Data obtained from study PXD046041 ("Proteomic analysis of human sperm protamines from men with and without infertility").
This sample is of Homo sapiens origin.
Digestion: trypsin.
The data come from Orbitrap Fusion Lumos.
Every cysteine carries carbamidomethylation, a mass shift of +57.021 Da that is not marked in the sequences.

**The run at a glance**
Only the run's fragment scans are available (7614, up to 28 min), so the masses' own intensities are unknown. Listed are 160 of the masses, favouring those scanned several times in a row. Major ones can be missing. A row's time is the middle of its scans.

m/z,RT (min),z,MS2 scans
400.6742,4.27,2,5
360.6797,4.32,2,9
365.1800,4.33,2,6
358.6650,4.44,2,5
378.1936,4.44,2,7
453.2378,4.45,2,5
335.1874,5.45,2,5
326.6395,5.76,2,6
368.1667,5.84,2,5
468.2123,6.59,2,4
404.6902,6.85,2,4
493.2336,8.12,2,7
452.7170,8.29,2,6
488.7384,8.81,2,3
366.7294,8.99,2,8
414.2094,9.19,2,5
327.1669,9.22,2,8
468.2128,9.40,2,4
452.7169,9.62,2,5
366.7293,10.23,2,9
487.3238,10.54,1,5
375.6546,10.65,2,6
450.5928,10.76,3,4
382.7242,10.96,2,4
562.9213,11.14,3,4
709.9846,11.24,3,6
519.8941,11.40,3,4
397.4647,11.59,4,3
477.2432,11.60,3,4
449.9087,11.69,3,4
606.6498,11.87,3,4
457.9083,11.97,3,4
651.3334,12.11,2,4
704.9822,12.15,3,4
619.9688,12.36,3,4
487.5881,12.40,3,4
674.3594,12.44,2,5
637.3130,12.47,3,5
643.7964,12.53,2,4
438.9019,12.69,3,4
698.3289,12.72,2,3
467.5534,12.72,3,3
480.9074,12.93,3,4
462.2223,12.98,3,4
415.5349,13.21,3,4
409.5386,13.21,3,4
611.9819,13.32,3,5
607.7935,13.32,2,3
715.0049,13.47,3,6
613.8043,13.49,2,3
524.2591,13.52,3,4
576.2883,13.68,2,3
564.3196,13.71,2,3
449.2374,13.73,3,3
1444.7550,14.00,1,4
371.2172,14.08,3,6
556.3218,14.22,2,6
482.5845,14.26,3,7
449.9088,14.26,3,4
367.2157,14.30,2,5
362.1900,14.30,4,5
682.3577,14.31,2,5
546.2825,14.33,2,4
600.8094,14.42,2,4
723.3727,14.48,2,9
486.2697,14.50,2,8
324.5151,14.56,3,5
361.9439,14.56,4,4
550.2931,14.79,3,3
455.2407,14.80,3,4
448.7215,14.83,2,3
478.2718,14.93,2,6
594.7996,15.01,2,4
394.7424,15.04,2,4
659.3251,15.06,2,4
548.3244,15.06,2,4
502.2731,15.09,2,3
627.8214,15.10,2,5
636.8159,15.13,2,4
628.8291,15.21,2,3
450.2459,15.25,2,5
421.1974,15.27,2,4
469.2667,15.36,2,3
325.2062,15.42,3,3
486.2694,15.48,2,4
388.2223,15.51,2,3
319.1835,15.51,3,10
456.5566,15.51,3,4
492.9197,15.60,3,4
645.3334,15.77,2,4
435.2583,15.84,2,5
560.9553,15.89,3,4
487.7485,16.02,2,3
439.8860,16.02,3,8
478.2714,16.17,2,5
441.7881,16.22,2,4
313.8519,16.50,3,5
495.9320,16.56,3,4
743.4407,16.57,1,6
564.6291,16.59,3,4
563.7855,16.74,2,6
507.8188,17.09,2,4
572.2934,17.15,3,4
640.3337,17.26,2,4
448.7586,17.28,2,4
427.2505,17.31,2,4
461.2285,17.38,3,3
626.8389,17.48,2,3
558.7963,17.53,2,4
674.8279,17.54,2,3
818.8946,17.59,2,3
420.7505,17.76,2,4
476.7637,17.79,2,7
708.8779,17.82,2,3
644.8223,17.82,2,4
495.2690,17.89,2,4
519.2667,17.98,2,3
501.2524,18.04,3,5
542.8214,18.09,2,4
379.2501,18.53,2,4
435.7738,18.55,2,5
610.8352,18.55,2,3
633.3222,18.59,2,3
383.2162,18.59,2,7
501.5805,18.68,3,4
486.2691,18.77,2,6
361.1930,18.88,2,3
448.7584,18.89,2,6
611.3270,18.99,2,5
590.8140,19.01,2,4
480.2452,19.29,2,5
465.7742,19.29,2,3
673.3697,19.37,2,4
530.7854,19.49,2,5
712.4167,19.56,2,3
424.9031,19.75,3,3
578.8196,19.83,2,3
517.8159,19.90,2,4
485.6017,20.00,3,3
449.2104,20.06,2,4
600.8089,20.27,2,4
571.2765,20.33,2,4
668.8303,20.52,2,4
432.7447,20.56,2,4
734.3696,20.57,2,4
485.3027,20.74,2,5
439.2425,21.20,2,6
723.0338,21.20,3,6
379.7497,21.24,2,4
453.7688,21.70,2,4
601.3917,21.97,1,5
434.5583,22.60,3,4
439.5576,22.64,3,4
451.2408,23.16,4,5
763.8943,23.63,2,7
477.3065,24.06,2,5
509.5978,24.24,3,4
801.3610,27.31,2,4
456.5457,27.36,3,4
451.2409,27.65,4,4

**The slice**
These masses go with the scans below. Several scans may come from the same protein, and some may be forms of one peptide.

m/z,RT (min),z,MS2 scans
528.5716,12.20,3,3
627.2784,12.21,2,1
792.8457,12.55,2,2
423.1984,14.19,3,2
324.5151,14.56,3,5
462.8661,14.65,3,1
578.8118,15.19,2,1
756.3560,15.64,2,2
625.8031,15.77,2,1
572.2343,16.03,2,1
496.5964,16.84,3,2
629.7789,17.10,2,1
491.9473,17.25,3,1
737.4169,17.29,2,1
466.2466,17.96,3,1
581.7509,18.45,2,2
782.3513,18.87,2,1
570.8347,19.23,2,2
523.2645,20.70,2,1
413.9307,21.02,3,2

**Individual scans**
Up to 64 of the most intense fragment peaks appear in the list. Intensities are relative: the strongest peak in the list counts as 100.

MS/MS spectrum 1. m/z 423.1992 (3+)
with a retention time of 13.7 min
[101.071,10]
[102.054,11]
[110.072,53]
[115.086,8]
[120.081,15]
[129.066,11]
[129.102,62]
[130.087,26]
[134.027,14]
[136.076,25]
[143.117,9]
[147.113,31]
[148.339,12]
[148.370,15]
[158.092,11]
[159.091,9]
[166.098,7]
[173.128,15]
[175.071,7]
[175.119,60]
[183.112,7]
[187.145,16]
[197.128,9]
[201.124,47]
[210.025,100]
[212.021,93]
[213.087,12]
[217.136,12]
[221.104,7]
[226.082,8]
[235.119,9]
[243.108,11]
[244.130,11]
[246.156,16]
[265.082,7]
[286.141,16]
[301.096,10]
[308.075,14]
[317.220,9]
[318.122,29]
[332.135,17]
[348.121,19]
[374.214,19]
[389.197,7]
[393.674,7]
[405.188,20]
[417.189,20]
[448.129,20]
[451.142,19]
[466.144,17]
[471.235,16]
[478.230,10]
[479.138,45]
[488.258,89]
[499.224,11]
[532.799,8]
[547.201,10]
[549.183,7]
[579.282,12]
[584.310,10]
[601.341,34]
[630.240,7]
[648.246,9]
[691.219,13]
Ions assigned: {"y4": 488.258, "y1": 175.119, "y5": 601.341, "p-NH3^3": 417.189, "b4-H2O": 448.129, "y3": 374.214, "b4": 466.144, "y4-NH3": 471.235, "y2": 246.156, "b2": 308.075, "y1-NH3": 158.092, "y5-NH3": 584.310, "b5-H2O": 547.201, "b3-CH4SO": 301.096, "immonium Q": 101.071, "b6-H2O": 648.246}
What it could be:
1. CM(+15.99)GTVTLNQAR via the M+1 peak | highly likely
Source protein: Cathelicidin antimicrobial peptide (CAMP, P49913)

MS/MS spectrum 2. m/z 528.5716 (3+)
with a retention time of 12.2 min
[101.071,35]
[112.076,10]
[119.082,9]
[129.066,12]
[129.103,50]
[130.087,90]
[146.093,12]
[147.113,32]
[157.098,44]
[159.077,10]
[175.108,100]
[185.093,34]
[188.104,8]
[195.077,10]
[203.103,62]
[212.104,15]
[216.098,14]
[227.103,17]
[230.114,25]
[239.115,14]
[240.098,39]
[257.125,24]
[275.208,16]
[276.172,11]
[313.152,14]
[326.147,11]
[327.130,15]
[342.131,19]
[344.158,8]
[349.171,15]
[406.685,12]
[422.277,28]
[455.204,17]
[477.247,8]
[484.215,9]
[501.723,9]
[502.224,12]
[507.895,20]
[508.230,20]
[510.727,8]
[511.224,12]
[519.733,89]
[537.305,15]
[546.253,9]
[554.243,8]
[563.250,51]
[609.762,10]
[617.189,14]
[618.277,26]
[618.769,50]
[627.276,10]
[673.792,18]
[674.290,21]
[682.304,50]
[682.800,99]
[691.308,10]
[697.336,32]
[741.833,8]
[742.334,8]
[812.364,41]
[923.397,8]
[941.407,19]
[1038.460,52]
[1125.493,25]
Ions assigned: {"a2": 175.108, "y11-NH3^2": 682.800, "y1-NH3": 130.087, "y8^2": 519.733, "b2": 203.103, "y8": 1038.460, "y9^2": 563.250, "y11-H2O^2": 682.304, "y10-NH3^2": 618.769, "y1-H2O": 129.103, "y6": 812.364, "immonium Q": 101.071, "b2-H2O": 185.093, "y1": 147.113, "y5": 697.336, "y3": 422.277, "y10-H2O^2": 618.277, "int(TQ)": 230.114, "y9": 1125.493, "int(QQ)": 257.125, "y7": 941.407, "int(PED)": 342.131, "int(PE)": 227.103, "y2": 275.208, "y4": 537.305, "y5^2": 349.171, "int(TQ-H2O)": 212.104, "int(PEDCD)": 617.189, "b3-H2O": 313.152, "int(QS)": 216.098, "y8-NH3^2": 511.224, "y6^2": 406.685, "int(QQS-H2O)": 326.147, "int(FK)": 276.172, "y10^2": 627.276, "y11^2": 691.308, "b5": 546.253, "y12^2 iso1": 742.334, "y12^2": 741.833, "y8-H2O^2": 510.727, "y7-H2O": 923.397, "int(QS-CO)": 188.104, "int(QQS)": 344.158, "y9-H2O^2": 554.243}
What it could be:
1. TTQQSPEDCDFKK | almost certain
Source protein: Cathelicidin antimicrobial peptide (CAMP, P49913)

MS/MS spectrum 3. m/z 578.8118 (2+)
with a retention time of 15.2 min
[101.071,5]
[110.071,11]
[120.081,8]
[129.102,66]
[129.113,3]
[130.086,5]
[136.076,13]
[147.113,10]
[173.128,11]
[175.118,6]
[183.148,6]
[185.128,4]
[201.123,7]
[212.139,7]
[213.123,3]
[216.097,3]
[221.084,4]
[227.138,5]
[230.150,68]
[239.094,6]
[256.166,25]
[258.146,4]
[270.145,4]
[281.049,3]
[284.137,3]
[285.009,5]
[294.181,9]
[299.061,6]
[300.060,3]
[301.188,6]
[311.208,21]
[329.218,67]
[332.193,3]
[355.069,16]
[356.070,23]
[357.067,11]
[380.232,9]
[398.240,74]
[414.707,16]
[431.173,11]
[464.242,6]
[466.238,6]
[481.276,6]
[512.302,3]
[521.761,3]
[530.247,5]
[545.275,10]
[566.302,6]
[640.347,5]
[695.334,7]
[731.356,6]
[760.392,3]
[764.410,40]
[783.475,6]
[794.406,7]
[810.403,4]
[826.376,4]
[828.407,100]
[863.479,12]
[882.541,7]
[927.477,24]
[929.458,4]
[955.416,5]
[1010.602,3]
Ions assigned: {"y7": 828.407, "y4": 398.240, "b2": 230.150, "b3": 329.218, "y1-H2O": 129.102, "y7-CH4SO": 764.410, "y8": 927.477, "b3-H2O": 311.208, "y7^2": 414.707, "y8-CH4SO": 863.479, "int(PWM(+15.99))": 431.173, "y5": 545.275, "y1": 147.113, "y4-H2O": 380.232, "b2-H2O": 212.139, "y5-CH4SO": 481.276, "y3": 301.188, "y6": 731.356, "y8^2": 464.242, "y1-NH3": 130.086, "b2-NH3": 213.123, "int(PW)": 284.137}
What it could be:
1. TKVPWM(+15.99)PPGK | almost certain
Source protein: Outer dense fiber protein 2 (ODF2, Q5BJF6)

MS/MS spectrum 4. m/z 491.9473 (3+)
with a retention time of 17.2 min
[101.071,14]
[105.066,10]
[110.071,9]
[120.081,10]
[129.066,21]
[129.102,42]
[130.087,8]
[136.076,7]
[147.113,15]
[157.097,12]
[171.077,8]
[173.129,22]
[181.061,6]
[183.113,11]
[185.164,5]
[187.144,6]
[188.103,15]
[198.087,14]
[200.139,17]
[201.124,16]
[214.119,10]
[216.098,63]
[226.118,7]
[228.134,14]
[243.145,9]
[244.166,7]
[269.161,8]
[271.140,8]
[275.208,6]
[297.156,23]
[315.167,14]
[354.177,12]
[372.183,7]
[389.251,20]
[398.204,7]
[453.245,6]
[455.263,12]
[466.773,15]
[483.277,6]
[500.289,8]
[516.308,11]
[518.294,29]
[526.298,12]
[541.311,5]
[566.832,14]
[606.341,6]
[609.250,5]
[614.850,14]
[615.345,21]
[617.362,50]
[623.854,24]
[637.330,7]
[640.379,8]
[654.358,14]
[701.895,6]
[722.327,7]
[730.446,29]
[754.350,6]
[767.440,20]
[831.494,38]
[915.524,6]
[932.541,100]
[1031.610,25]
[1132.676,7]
Ions assigned: {"y8": 932.541, "int(NT)": 216.098, "y5": 617.362, "y1-H2O": 129.102, "y7": 831.494, "y6": 730.446, "y4": 518.294, "y9": 1031.610, "y11^2": 623.854, "int(VNT-H2O)": 297.156, "int(TV-CO)": 173.129, "b2": 129.066, "y11-NH3^2": 615.345, "y3": 389.251, "a3": 200.139, "int(TV)": 201.124, "y8^2": 466.773, "int(NT-CO)": 188.103, "y1": 147.113, "int(VNT)": 315.167, "b3": 228.134, "y11-H2O^2": 614.850, "a2": 101.071, "y10^2": 566.832, "int(NT-H2O)": 198.087, "int(GV)": 157.097, "int(TV-H2O)": 183.113, "y9^2": 516.308, "int(VN)": 214.119, "int(NK)": 243.145, "y1-NH3": 130.087, "int(GVN)": 271.140, "y13^2": 701.895, "y2": 275.208}
What it could be:
1. AGVNTVTTLVENKK | almost certain
Source protein: Large ribosomal subunit protein eL8 (RPL7A, P62424)

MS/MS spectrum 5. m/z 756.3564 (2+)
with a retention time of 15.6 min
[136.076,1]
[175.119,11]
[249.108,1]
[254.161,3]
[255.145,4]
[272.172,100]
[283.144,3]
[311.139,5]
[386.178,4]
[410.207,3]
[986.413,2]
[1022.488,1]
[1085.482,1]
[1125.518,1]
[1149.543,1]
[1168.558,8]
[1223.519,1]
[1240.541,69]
Ions assigned: {"y2": 272.172, "b10": 1240.541, "y1": 175.119, "b2": 311.139, "int(DNR)": 386.178, "y2-NH3": 255.145, "a2": 283.144, "b3": 410.207, "y2-H2O": 254.161, "y8-NH3": 986.413, "b10-NH3": 1223.519, "b9": 1125.518, "immonium Y": 136.076, "y9-NH3": 1085.482}
What it could be:
1. FYVVACDNRDPR | highly likely
Source protein: Eosinophil cationic protein (RNASE3, P12724)

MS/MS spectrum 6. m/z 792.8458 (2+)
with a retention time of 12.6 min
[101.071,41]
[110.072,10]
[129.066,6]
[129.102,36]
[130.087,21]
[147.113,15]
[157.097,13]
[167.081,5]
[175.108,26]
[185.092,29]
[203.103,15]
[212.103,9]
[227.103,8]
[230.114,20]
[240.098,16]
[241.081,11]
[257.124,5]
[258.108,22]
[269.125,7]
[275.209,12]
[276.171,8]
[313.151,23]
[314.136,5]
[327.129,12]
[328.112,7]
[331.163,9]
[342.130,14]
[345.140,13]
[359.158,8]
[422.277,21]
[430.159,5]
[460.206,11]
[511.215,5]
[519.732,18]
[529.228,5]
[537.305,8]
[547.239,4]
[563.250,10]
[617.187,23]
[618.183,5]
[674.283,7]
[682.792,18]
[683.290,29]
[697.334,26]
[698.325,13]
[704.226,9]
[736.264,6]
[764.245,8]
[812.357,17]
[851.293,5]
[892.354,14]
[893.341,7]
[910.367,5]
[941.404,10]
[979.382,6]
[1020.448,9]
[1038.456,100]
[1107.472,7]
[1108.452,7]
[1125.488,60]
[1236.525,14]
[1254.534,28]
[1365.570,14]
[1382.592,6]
Compared with scan 2, the neutral mass is about 0.98 Da heavier. The peaks in common include that scan's y4, y5, y6, y7, y8, y8^2, y9 and y9^2. Moved by the same mass: scan 2's b5 to 547.239.
Ions assigned: {"y8": 1038.456, "y9": 1125.488, "immonium Q": 101.071, "y1-H2O": 129.102, "b2-H2O": 185.092, "y11-NH3^2": 683.290, "y10": 1254.534, "a2": 175.108, "y5": 697.334, "b3-H2O": 313.151, "int(PEDCD)": 617.187, "int(QQ(+0.98))": 258.108, "y3": 422.277, "y1-NH3": 130.087, "int(TQ)": 230.114, "y11-H2O^2": 682.792, "y8^2": 519.732, "y6": 812.357, "y1": 147.113, "b2": 203.103, "y10-H2O": 1236.525, "y11-NH3": 1365.570, "int(PED)": 342.130, "int(QQ(+0.98)S)": 345.140, "y2": 275.209, "int(QQ(+0.98)S-H2O)": 327.129, "b4": 460.206, "y9^2": 563.250, "y7": 941.404, "int(TQ-H2O)": 212.103, "b3": 331.163, "y8-H2O": 1020.448, "int(TQQ(+0.98))": 359.158, "int(FK)": 276.171, "int(PE)": 227.103, "y4": 537.305, "y9-H2O": 1107.472, "y11": 1382.592, "b3-NH3": 314.136, "y8-NH3^2": 511.215, "b5-H2O": 529.228, "b5": 547.239}
What it could be:
1. TTQQ(+0.98)SPEDCDFKK | almost certain
Source protein: Cathelicidin antimicrobial peptide (CAMP, P49913)

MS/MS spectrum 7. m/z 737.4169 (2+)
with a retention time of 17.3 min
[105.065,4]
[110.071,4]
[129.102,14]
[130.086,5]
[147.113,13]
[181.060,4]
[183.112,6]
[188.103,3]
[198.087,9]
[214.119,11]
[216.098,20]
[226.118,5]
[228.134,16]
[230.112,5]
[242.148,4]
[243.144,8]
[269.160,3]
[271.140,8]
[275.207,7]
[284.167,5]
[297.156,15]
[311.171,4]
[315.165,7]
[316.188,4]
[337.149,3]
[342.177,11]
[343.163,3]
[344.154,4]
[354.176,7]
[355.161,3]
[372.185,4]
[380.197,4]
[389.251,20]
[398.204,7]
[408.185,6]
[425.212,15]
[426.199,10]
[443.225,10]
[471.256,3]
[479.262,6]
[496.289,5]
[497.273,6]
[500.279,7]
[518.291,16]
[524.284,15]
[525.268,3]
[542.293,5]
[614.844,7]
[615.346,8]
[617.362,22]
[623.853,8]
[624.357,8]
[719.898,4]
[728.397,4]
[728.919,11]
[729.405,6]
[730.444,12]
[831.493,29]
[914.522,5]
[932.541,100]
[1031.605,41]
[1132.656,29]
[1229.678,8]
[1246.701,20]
The same neutral mass as scan 4, in a different charge state and at about the same time. The peaks in common include scan 4's y3, y4, y5, y6, y7, y8, y9 and y11^2.
Ions assigned: {"y8": 932.541, "y9": 1031.605, "y7": 831.493, "y10": 1132.656, "y5": 617.362, "int(NT)": 216.098, "y11": 1246.701, "y3": 389.251, "b3": 228.134, "y4": 518.291, "int(VNT-H2O)": 297.156, "b6-H2O": 524.284, "b5-H2O": 425.212, "y1-H2O": 129.102, "y1": 147.113, "y6": 730.444, "b4": 342.177, "int(VN)": 214.119, "b5": 443.225, "b5-NH3": 426.199, "int(NT-H2O)": 198.087, "int(NK)": 243.144, "y11-NH3": 1229.678, "y11^2 iso1": 624.357, "int(GVN)": 271.140, "y11^2": 623.853, "y11-NH3^2": 615.346, "int(VNT)": 315.165, "y2": 275.207, "y4-H2O": 500.279, "int(ENK-H2O)": 354.176, "y11-H2O^2": 614.844, "y1-NH3": 130.086, "y8-H2O": 914.522, "b6": 542.293, "int(ENK)": 372.185, "int(TTL)": 316.188, "int(NT-CO)": 188.103, "b6-NH3": 525.268, "int(VENK)": 471.256, "int(VEN)": 343.163}
What it could be:
1. AGVNTVTTLVENKK | almost certain
Source protein: Large ribosomal subunit protein eL8 (RPL7A, P62424)

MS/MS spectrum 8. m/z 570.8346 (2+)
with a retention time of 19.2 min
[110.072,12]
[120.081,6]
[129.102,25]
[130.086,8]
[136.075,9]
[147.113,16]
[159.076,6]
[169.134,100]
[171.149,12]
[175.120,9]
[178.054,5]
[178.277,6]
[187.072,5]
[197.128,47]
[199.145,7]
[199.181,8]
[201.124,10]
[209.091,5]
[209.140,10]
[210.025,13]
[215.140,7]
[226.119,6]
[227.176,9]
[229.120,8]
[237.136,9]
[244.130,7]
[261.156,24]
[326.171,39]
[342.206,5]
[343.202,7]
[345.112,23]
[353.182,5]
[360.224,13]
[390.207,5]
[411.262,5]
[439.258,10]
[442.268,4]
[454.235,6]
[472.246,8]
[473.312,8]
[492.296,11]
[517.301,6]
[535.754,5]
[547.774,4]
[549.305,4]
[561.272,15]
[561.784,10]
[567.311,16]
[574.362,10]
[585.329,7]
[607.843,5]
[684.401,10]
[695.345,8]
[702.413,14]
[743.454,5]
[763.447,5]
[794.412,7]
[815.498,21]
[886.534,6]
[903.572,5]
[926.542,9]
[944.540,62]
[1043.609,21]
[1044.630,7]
Ions assigned: {"a2": 169.134, "y8": 944.540, "b2": 197.128, "b3": 326.171, "y1-H2O": 129.102, "y2": 261.156, "y7": 815.498, "y9": 1043.609, "b5": 567.311, "y1": 147.113, "y6": 702.413, "y3": 360.224, "int(VE-CO)": 201.124, "y5": 574.362, "y6-H2O": 684.401, "b4": 439.258, "y4": 473.312, "int(VE)": 229.120, "y1-NH3": 130.086, "y3-NH3": 343.202, "int(TL)": 215.140, "y2-NH3": 244.130, "a4": 411.262, "b5-H2O": 549.305, "int(QTLV)": 442.268}
What it could be:
1. PVEIQTLVNK | almost certain
Source protein: LYR motif-containing protein 4 (LYRM4, Q9HD34)

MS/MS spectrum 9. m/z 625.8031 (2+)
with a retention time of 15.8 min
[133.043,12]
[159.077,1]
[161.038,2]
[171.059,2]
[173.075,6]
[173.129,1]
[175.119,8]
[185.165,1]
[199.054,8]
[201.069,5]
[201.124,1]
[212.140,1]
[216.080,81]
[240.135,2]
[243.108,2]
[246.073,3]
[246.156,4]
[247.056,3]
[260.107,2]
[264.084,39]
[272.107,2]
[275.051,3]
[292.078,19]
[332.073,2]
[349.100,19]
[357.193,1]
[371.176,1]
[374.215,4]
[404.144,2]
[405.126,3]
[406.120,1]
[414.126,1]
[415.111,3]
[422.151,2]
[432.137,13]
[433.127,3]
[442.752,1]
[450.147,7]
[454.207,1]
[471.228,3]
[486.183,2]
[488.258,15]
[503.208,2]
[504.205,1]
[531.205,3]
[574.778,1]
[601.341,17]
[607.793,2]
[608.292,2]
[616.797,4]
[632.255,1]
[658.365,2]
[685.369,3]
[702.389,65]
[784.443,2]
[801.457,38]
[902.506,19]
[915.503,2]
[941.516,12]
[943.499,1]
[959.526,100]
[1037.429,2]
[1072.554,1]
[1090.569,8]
Ions assigned: {"y9": 959.526, "y6": 702.389, "a2": 264.084, "y7": 801.457, "b2": 292.078, "y8": 902.506, "b3": 349.100, "y5": 601.341, "y4": 488.258, "b4-H2O": 432.137, "a1": 133.043, "y9-H2O": 941.516, "y1": 175.119, "y10": 1090.569, "b4": 450.147, "p-H2O^2": 616.797, "y3": 374.215, "y2": 246.156, "b5-H2O": 531.205, "y4-NH3": 471.228, "y6-NH3": 685.369, "a4": 422.151, "int(NQ)": 243.108, "y8-H2O^2": 442.752, "int(GT)": 159.077, "b6-H2O": 632.255, "y10-H2O": 1072.554, "int(TV-CO)": 173.129, "int(TV)": 201.124}
What it could be:
1. CMGTVTLNQAR | almost certain
Source protein: Cathelicidin antimicrobial peptide (CAMP, P49913)

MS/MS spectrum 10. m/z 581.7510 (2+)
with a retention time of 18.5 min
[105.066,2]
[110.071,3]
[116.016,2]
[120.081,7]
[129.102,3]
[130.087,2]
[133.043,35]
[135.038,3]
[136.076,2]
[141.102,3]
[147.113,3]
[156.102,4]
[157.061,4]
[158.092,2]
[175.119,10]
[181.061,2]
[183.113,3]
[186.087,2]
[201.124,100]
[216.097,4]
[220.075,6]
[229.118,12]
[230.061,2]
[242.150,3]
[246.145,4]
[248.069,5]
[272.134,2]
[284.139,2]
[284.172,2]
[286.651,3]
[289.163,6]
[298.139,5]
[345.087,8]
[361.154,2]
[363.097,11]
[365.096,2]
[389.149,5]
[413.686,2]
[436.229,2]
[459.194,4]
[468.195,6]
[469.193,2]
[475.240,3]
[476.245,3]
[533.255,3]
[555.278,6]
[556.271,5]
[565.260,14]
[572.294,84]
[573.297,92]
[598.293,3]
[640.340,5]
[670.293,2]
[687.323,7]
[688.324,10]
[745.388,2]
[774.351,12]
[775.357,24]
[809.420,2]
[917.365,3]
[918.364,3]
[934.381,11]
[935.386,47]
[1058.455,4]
Ions assigned: {"a2": 201.124, "y4": 572.294, "immonium C(cam)": 133.043, "y6": 774.351, "b2": 229.118, "int(CSD)": 363.097, "y7": 934.381, "y1": 175.119, "int(CSD-H2O)": 345.087, "y5": 687.323, "y2": 289.163, "int(CS-CO)": 220.075, "int(CS)": 248.069, "b3": 389.149, "y4^2": 286.651, "y7-NH3": 917.365, "y3": 475.240, "int(PW)": 284.139, "y2-NH3": 272.134, "y5-NH3": 670.293, "y1-NH3": 158.092, "int(CS-H2O)": 230.061, "a3": 361.154}
What it could be:
1. DICSDPWNR | almost certain
Source protein: Isoform EP2D of Sperm-associated antigen 11B (SPAG11B, Q08648-4) (or a close relative)

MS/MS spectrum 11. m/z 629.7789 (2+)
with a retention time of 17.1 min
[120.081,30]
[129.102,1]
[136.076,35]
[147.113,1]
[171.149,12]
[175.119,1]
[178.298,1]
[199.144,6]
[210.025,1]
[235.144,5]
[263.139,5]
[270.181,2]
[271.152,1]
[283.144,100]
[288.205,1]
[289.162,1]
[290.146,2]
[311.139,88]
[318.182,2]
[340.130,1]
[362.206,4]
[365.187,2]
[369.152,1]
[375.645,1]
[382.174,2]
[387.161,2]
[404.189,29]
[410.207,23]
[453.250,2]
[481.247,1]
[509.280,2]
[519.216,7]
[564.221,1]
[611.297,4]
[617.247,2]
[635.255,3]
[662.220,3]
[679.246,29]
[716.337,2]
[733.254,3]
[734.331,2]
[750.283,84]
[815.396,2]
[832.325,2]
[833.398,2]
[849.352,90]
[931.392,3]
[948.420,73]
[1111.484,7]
Ions assigned: {"a2": 283.144, "y7": 849.352, "b2": 311.139, "y6": 750.283, "y8": 948.420, "immonium Y": 136.076, "immonium F": 120.081, "y5": 679.246, "y3": 404.189, "b3": 410.207, "int(VV-CO)": 171.149, "y4": 519.216, "y9": 1111.484, "int(VV)": 199.144, "int(YV-CO)": 235.144, "int(YV)": 263.139, "int(YVV)": 362.206, "y6-NH3": 733.254, "y5-NH3": 662.220, "y8-NH3": 931.392, "y7-NH3": 832.325, "y3-NH3": 387.161, "int(VVA)": 270.181, "y2": 290.146, "b4": 509.280, "int(NR)": 271.152, "y5^2": 340.130, "y6^2": 375.645}
What it could be:
1. FYVVACDNRD | almost certain
Source protein: Eosinophil cationic protein (RNASE3, P12724)

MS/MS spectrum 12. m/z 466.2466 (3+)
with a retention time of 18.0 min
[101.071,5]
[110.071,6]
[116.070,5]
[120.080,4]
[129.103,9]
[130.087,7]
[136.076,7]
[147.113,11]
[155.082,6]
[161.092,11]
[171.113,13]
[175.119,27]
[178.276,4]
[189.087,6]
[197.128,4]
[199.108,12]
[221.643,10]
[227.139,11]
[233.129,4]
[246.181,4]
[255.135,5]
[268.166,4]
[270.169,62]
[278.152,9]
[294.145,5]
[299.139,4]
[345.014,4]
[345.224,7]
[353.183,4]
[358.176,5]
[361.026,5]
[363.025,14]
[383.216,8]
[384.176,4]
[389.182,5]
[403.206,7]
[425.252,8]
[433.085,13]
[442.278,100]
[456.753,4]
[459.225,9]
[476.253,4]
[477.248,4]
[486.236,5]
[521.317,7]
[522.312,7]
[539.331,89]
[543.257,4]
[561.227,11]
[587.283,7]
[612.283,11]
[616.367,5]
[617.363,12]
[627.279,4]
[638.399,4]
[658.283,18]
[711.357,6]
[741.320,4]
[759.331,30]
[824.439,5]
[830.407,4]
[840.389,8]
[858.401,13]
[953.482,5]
Ions assigned: {"y4": 442.278, "y5": 539.331, "y5^2": 270.169, "b7": 759.331, "y1": 175.119, "int(PPYQGD)": 658.283, "b8": 858.401, "a2": 171.113, "b2": 199.108, "int(PYQGD)": 561.227, "y4^2": 221.643, "b4": 459.225, "b3-H2O": 278.152, "y4-NH3": 425.252, "b8-H2O": 840.389, "y3": 345.224, "b5": 587.283, "immonium Y": 136.076, "int(PG)": 155.082, "int(PPYQ)": 486.236, "immonium Q": 101.071, "int(PPY)": 358.176, "int(PYQ)": 389.182, "b6-NH3": 627.279, "a8": 830.407, "y6": 638.399, "int(VP)": 197.128, "int(PPYQG)": 543.257, "b7-H2O": 741.320, "a3": 268.166}
What it could be:
1. TPPYQGDVPPGIR | almost certain
Source protein: Isoform EP2D of Sperm-associated antigen 11B (SPAG11B, Q08648-4)

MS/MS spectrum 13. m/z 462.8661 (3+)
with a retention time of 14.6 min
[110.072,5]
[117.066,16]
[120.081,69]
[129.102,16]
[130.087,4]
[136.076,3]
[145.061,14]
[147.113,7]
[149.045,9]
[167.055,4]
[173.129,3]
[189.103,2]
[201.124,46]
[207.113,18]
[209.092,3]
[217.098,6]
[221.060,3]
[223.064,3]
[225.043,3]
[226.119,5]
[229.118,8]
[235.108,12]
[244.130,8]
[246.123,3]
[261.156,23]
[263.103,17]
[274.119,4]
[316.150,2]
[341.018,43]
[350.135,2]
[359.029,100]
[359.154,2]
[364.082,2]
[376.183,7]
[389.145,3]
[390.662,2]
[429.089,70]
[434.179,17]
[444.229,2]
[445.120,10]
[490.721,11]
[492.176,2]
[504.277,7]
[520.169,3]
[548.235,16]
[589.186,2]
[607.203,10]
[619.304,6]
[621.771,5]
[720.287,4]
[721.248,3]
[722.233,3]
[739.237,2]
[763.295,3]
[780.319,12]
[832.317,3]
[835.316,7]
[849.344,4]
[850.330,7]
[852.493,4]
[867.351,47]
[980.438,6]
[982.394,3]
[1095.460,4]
Ions assigned: -
What it could be: none found

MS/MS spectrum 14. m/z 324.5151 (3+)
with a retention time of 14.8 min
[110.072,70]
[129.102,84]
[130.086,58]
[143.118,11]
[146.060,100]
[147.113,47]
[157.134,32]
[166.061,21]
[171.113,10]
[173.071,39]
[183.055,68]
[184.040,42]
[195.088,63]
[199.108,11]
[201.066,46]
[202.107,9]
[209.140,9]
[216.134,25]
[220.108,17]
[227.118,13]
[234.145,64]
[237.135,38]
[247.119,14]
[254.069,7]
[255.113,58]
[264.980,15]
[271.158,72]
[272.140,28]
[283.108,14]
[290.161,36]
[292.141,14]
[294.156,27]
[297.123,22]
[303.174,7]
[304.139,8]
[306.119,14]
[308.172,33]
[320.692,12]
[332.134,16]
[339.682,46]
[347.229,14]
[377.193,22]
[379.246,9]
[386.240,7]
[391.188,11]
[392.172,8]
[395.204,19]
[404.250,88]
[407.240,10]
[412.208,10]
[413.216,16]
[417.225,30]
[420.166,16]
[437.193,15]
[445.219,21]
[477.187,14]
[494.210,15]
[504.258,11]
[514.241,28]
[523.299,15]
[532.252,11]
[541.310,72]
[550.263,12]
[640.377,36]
Ions assigned: -
What it could be: unassigned

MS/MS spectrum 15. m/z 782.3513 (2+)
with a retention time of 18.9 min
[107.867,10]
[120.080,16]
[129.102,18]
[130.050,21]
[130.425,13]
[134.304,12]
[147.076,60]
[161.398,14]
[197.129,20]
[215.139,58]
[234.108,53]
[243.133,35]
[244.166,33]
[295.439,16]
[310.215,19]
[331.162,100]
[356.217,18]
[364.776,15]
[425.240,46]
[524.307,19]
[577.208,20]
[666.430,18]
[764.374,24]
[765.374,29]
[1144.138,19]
Ions assigned: {"y3": 331.162, "y1": 147.076, "a2": 215.139, "y2": 234.108, "b4-H2O": 425.240, "b2": 243.133, "y1-NH3": 130.050, "b5-H2O": 524.307, "b3": 356.217}
What it could be:
1. EILSVDCSTNNPSQ | highly likely
Source protein: Clusterin (CLU, P10909)

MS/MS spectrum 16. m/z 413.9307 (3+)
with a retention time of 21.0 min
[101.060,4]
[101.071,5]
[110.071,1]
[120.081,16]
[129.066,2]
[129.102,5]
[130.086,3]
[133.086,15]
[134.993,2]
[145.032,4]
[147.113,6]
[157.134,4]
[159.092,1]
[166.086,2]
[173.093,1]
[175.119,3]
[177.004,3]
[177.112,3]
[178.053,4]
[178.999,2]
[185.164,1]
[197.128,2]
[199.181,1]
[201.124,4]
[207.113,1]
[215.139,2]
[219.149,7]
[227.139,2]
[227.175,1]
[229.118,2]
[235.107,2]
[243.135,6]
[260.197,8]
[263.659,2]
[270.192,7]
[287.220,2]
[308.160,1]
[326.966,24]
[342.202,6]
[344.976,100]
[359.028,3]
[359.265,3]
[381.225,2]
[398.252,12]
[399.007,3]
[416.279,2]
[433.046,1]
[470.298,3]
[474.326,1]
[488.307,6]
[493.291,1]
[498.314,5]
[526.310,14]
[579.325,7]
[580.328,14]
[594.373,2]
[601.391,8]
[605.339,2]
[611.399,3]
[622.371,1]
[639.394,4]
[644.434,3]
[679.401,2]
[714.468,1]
Ions assigned: {"b4": 526.310, "b3": 398.252, "y2": 260.197, "y5": 601.391, "b2": 270.192, "y4": 488.307, "int(IEV)": 342.202, "y1": 147.113, "immonium Q": 101.071, "a4": 498.314, "y1-H2O": 129.102, "b5": 639.394, "y3": 359.265, "a5": 611.399, "y1-NH3": 130.086, "y4-H2O": 470.298, "b4^2": 263.659, "b3-NH3": 381.225, "y6": 714.468, "b5-NH3": 622.371}
What it could be:
1. RLQQLIEVLK | almost certain
Source protein: Acrosin (ACR, P10323)

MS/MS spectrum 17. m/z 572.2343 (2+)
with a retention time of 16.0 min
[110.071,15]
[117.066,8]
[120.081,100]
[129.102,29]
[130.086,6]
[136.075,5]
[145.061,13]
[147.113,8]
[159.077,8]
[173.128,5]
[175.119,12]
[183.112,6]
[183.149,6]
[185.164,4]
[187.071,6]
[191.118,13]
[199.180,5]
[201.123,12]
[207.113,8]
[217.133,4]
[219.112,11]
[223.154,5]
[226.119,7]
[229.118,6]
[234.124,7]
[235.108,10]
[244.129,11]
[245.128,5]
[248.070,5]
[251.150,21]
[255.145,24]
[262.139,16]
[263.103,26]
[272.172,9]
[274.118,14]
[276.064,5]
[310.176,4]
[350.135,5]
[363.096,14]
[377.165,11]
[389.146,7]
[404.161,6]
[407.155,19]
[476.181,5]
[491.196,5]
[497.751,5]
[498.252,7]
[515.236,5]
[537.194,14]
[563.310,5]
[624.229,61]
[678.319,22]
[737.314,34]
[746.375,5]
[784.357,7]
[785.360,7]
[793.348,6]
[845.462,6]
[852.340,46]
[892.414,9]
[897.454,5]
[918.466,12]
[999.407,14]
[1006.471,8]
Ions assigned: {"immonium F": 120.081, "y5": 624.229, "y7": 852.340, "y6": 737.314, "int(FD)": 263.103, "b4": 407.155, "y2": 262.139, "b3-H2O": 274.118, "int(SCD)": 363.096, "y4": 537.194, "y8": 999.407, "b2": 145.061, "int(IS)": 201.123, "y3": 377.165, "y2-H2O": 244.129, "int(SF)": 235.108, "a2": 117.066, "int(SF-CO)": 207.113, "b4-H2O": 389.146, "int(DI)": 229.118, "int(IS-H2O)": 183.112, "int(CDK)": 404.161, "y8-H2O^2": 491.196, "int(IS-CO)": 173.128, "int(SC)": 248.070, "int(CD)": 276.064, "int(SFD)": 350.135, "int(DISC)": 476.181}
What it could be:
1. GSFDISCDKD | almost certain
Source protein: Cathelicidin antimicrobial peptide (CAMP, P49913)

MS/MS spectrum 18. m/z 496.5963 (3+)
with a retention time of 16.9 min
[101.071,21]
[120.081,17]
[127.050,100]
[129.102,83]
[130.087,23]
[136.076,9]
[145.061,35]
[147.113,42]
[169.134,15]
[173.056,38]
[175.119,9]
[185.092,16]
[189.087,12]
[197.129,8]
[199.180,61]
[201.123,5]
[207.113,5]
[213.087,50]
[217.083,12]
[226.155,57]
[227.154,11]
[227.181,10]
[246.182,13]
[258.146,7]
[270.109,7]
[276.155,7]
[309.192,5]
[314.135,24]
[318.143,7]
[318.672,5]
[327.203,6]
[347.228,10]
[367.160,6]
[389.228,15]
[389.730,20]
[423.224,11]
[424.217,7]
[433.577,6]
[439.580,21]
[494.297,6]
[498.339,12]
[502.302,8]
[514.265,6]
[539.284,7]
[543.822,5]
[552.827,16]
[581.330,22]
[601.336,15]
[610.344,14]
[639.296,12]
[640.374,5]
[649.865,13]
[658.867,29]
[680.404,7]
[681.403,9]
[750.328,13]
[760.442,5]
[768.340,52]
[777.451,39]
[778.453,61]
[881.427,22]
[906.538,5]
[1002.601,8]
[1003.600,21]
Ions assigned: {"y1-H2O": 129.102, "y1": 147.113, "y7": 777.451, "b2": 173.056, "a2": 145.061, "int(PDT)": 314.135, "y1-NH3": 130.087, "y5": 581.330, "immonium F": 120.081, "y7^2": 389.228, "y2": 246.182, "y3": 347.228, "y9": 1002.601, "int(PDTPK)": 539.284, "y6": 680.404, "b3": 270.109, "int(TPK)": 327.203, "y4": 494.297, "int(TPK-H2O)": 309.192}
What it could be:
1. GDPDTPKPVSFTVK | almost certain
Source protein: Cathelicidin antimicrobial peptide (CAMP, P49913)

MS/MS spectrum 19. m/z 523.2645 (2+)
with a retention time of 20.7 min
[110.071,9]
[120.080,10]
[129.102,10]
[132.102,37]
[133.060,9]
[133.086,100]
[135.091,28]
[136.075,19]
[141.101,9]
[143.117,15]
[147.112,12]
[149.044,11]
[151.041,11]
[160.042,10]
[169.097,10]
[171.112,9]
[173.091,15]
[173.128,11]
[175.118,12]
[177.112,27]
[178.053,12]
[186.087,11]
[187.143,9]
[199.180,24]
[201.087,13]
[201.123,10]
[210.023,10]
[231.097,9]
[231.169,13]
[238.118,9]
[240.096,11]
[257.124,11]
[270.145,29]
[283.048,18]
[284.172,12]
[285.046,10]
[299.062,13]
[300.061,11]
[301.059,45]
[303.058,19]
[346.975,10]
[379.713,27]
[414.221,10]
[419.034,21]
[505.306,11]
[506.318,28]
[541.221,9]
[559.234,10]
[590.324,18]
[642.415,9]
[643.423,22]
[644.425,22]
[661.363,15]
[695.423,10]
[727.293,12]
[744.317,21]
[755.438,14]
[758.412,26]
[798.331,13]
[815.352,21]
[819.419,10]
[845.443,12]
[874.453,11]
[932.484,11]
Ions assigned: {"y1": 132.102, "b8": 744.317, "b9": 815.352, "a2": 173.091, "b9-NH3": 798.331, "y2": 231.169, "b2": 201.087, "y9": 845.443, "b8-NH3": 727.293, "b3-H2O": 240.096, "b6": 559.234, "b6-H2O": 541.221}
What it could be:
1. AEGSDVANAVL | highly likely
Source protein: Pyruvate kinase PKM (PKM, P14618)

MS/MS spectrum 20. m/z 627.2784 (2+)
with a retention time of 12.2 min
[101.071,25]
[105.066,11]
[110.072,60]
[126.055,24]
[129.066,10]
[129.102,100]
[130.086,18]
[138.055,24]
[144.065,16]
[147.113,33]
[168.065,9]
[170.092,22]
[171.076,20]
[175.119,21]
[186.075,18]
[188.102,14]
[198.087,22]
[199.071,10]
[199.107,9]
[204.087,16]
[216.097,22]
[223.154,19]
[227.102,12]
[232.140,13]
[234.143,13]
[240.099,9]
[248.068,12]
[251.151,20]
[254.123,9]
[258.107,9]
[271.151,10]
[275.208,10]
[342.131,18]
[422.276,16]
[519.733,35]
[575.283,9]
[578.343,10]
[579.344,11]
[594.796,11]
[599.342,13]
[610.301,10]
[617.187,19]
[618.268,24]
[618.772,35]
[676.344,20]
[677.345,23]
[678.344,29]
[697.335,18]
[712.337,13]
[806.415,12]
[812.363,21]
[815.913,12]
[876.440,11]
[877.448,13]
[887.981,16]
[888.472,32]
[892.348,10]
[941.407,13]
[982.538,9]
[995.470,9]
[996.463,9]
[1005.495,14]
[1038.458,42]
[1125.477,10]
Relative to scan 2, this peptide measures about 330.15 Da lighter. Recurring here: that scan's y1, y2, y3, y5, y6, y7, y8 and y8^2. Shifted by that mass: scan 2's b5 to 216.097 (b2 here).
Ions assigned: {"y1-H2O": 129.102, "y8": 1038.458, "p-H2O^2 iso1": 618.772, "y8^2": 519.733, "y1": 147.113, "a1": 101.071, "p-H2O^2": 618.268, "b2": 216.097, "b2-H2O": 198.087, "y6": 812.363, "int(PEDCD)": 617.187, "int(PED)": 342.131, "y1-NH3": 130.086, "y5": 697.335, "y3": 422.276, "a2": 188.102, "y7": 941.407, "b2-NH3": 199.071, "y2": 275.208}
What it could be:
1. QSPEDCDFKK | almost certain
Source protein: Cathelicidin antimicrobial peptide (CAMP, P49913)

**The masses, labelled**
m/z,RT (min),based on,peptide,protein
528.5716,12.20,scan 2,TTQQSPEDCDFKK,CAMP
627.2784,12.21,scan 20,QSPEDCDFKK,CAMP
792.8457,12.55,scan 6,TTQQ(+0.98)SPEDCDFKK,CAMP
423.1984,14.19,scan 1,CM(+15.99)GTVTLNQAR via the M+1 peak,CAMP
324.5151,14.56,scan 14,no label,-
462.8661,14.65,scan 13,no label,-
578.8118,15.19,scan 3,TKVPWM(+15.99)PPGK,ODF2
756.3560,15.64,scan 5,FYVVACDNRDPR,RNASE3
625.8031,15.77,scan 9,CMGTVTLNQAR,CAMP
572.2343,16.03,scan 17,GSFDISCDKD,CAMP
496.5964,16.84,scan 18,GDPDTPKPVSFTVK,CAMP
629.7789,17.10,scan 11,FYVVACDNRD,RNASE3
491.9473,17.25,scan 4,AGVNTVTTLVENKK,RPL7A
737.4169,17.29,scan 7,AGVNTVTTLVENKK,RPL7A
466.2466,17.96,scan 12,TPPYQGDVPPGIR,SPAG11B
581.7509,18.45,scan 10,DICSDPWNR,SPAG11B (or a close relative)
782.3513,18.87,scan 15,EILSVDCSTNNPSQ,CLU
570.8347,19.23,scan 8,PVEIQTLVNK,LYRM4
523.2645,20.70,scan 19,AEGSDVANAVL,PKM
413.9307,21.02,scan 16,RLQQLIEVLK,ACR

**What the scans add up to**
- Scans 1, 2, 6, 9, 17, 18 and 20: 5 peptides of Cathelicidin antimicrobial peptide (CAMP, P49913). These scans cover residues 69-82, 89-101 and 108-128 of its 170 residues.
- Scans 5 and 11: 2 peptides of Eosinophil cationic protein (RNASE3, P12724). These scans cover residues 133-144 of its 160 residues.
- Scans 10 and 12: 2 peptides of Isoform EP2D of Sperm-associated antigen 11B (SPAG11B, Q08648-4). These scans cover residues 67-79 and 103-111 of its 133 residues. 1 of the peptides could also come from a close relative.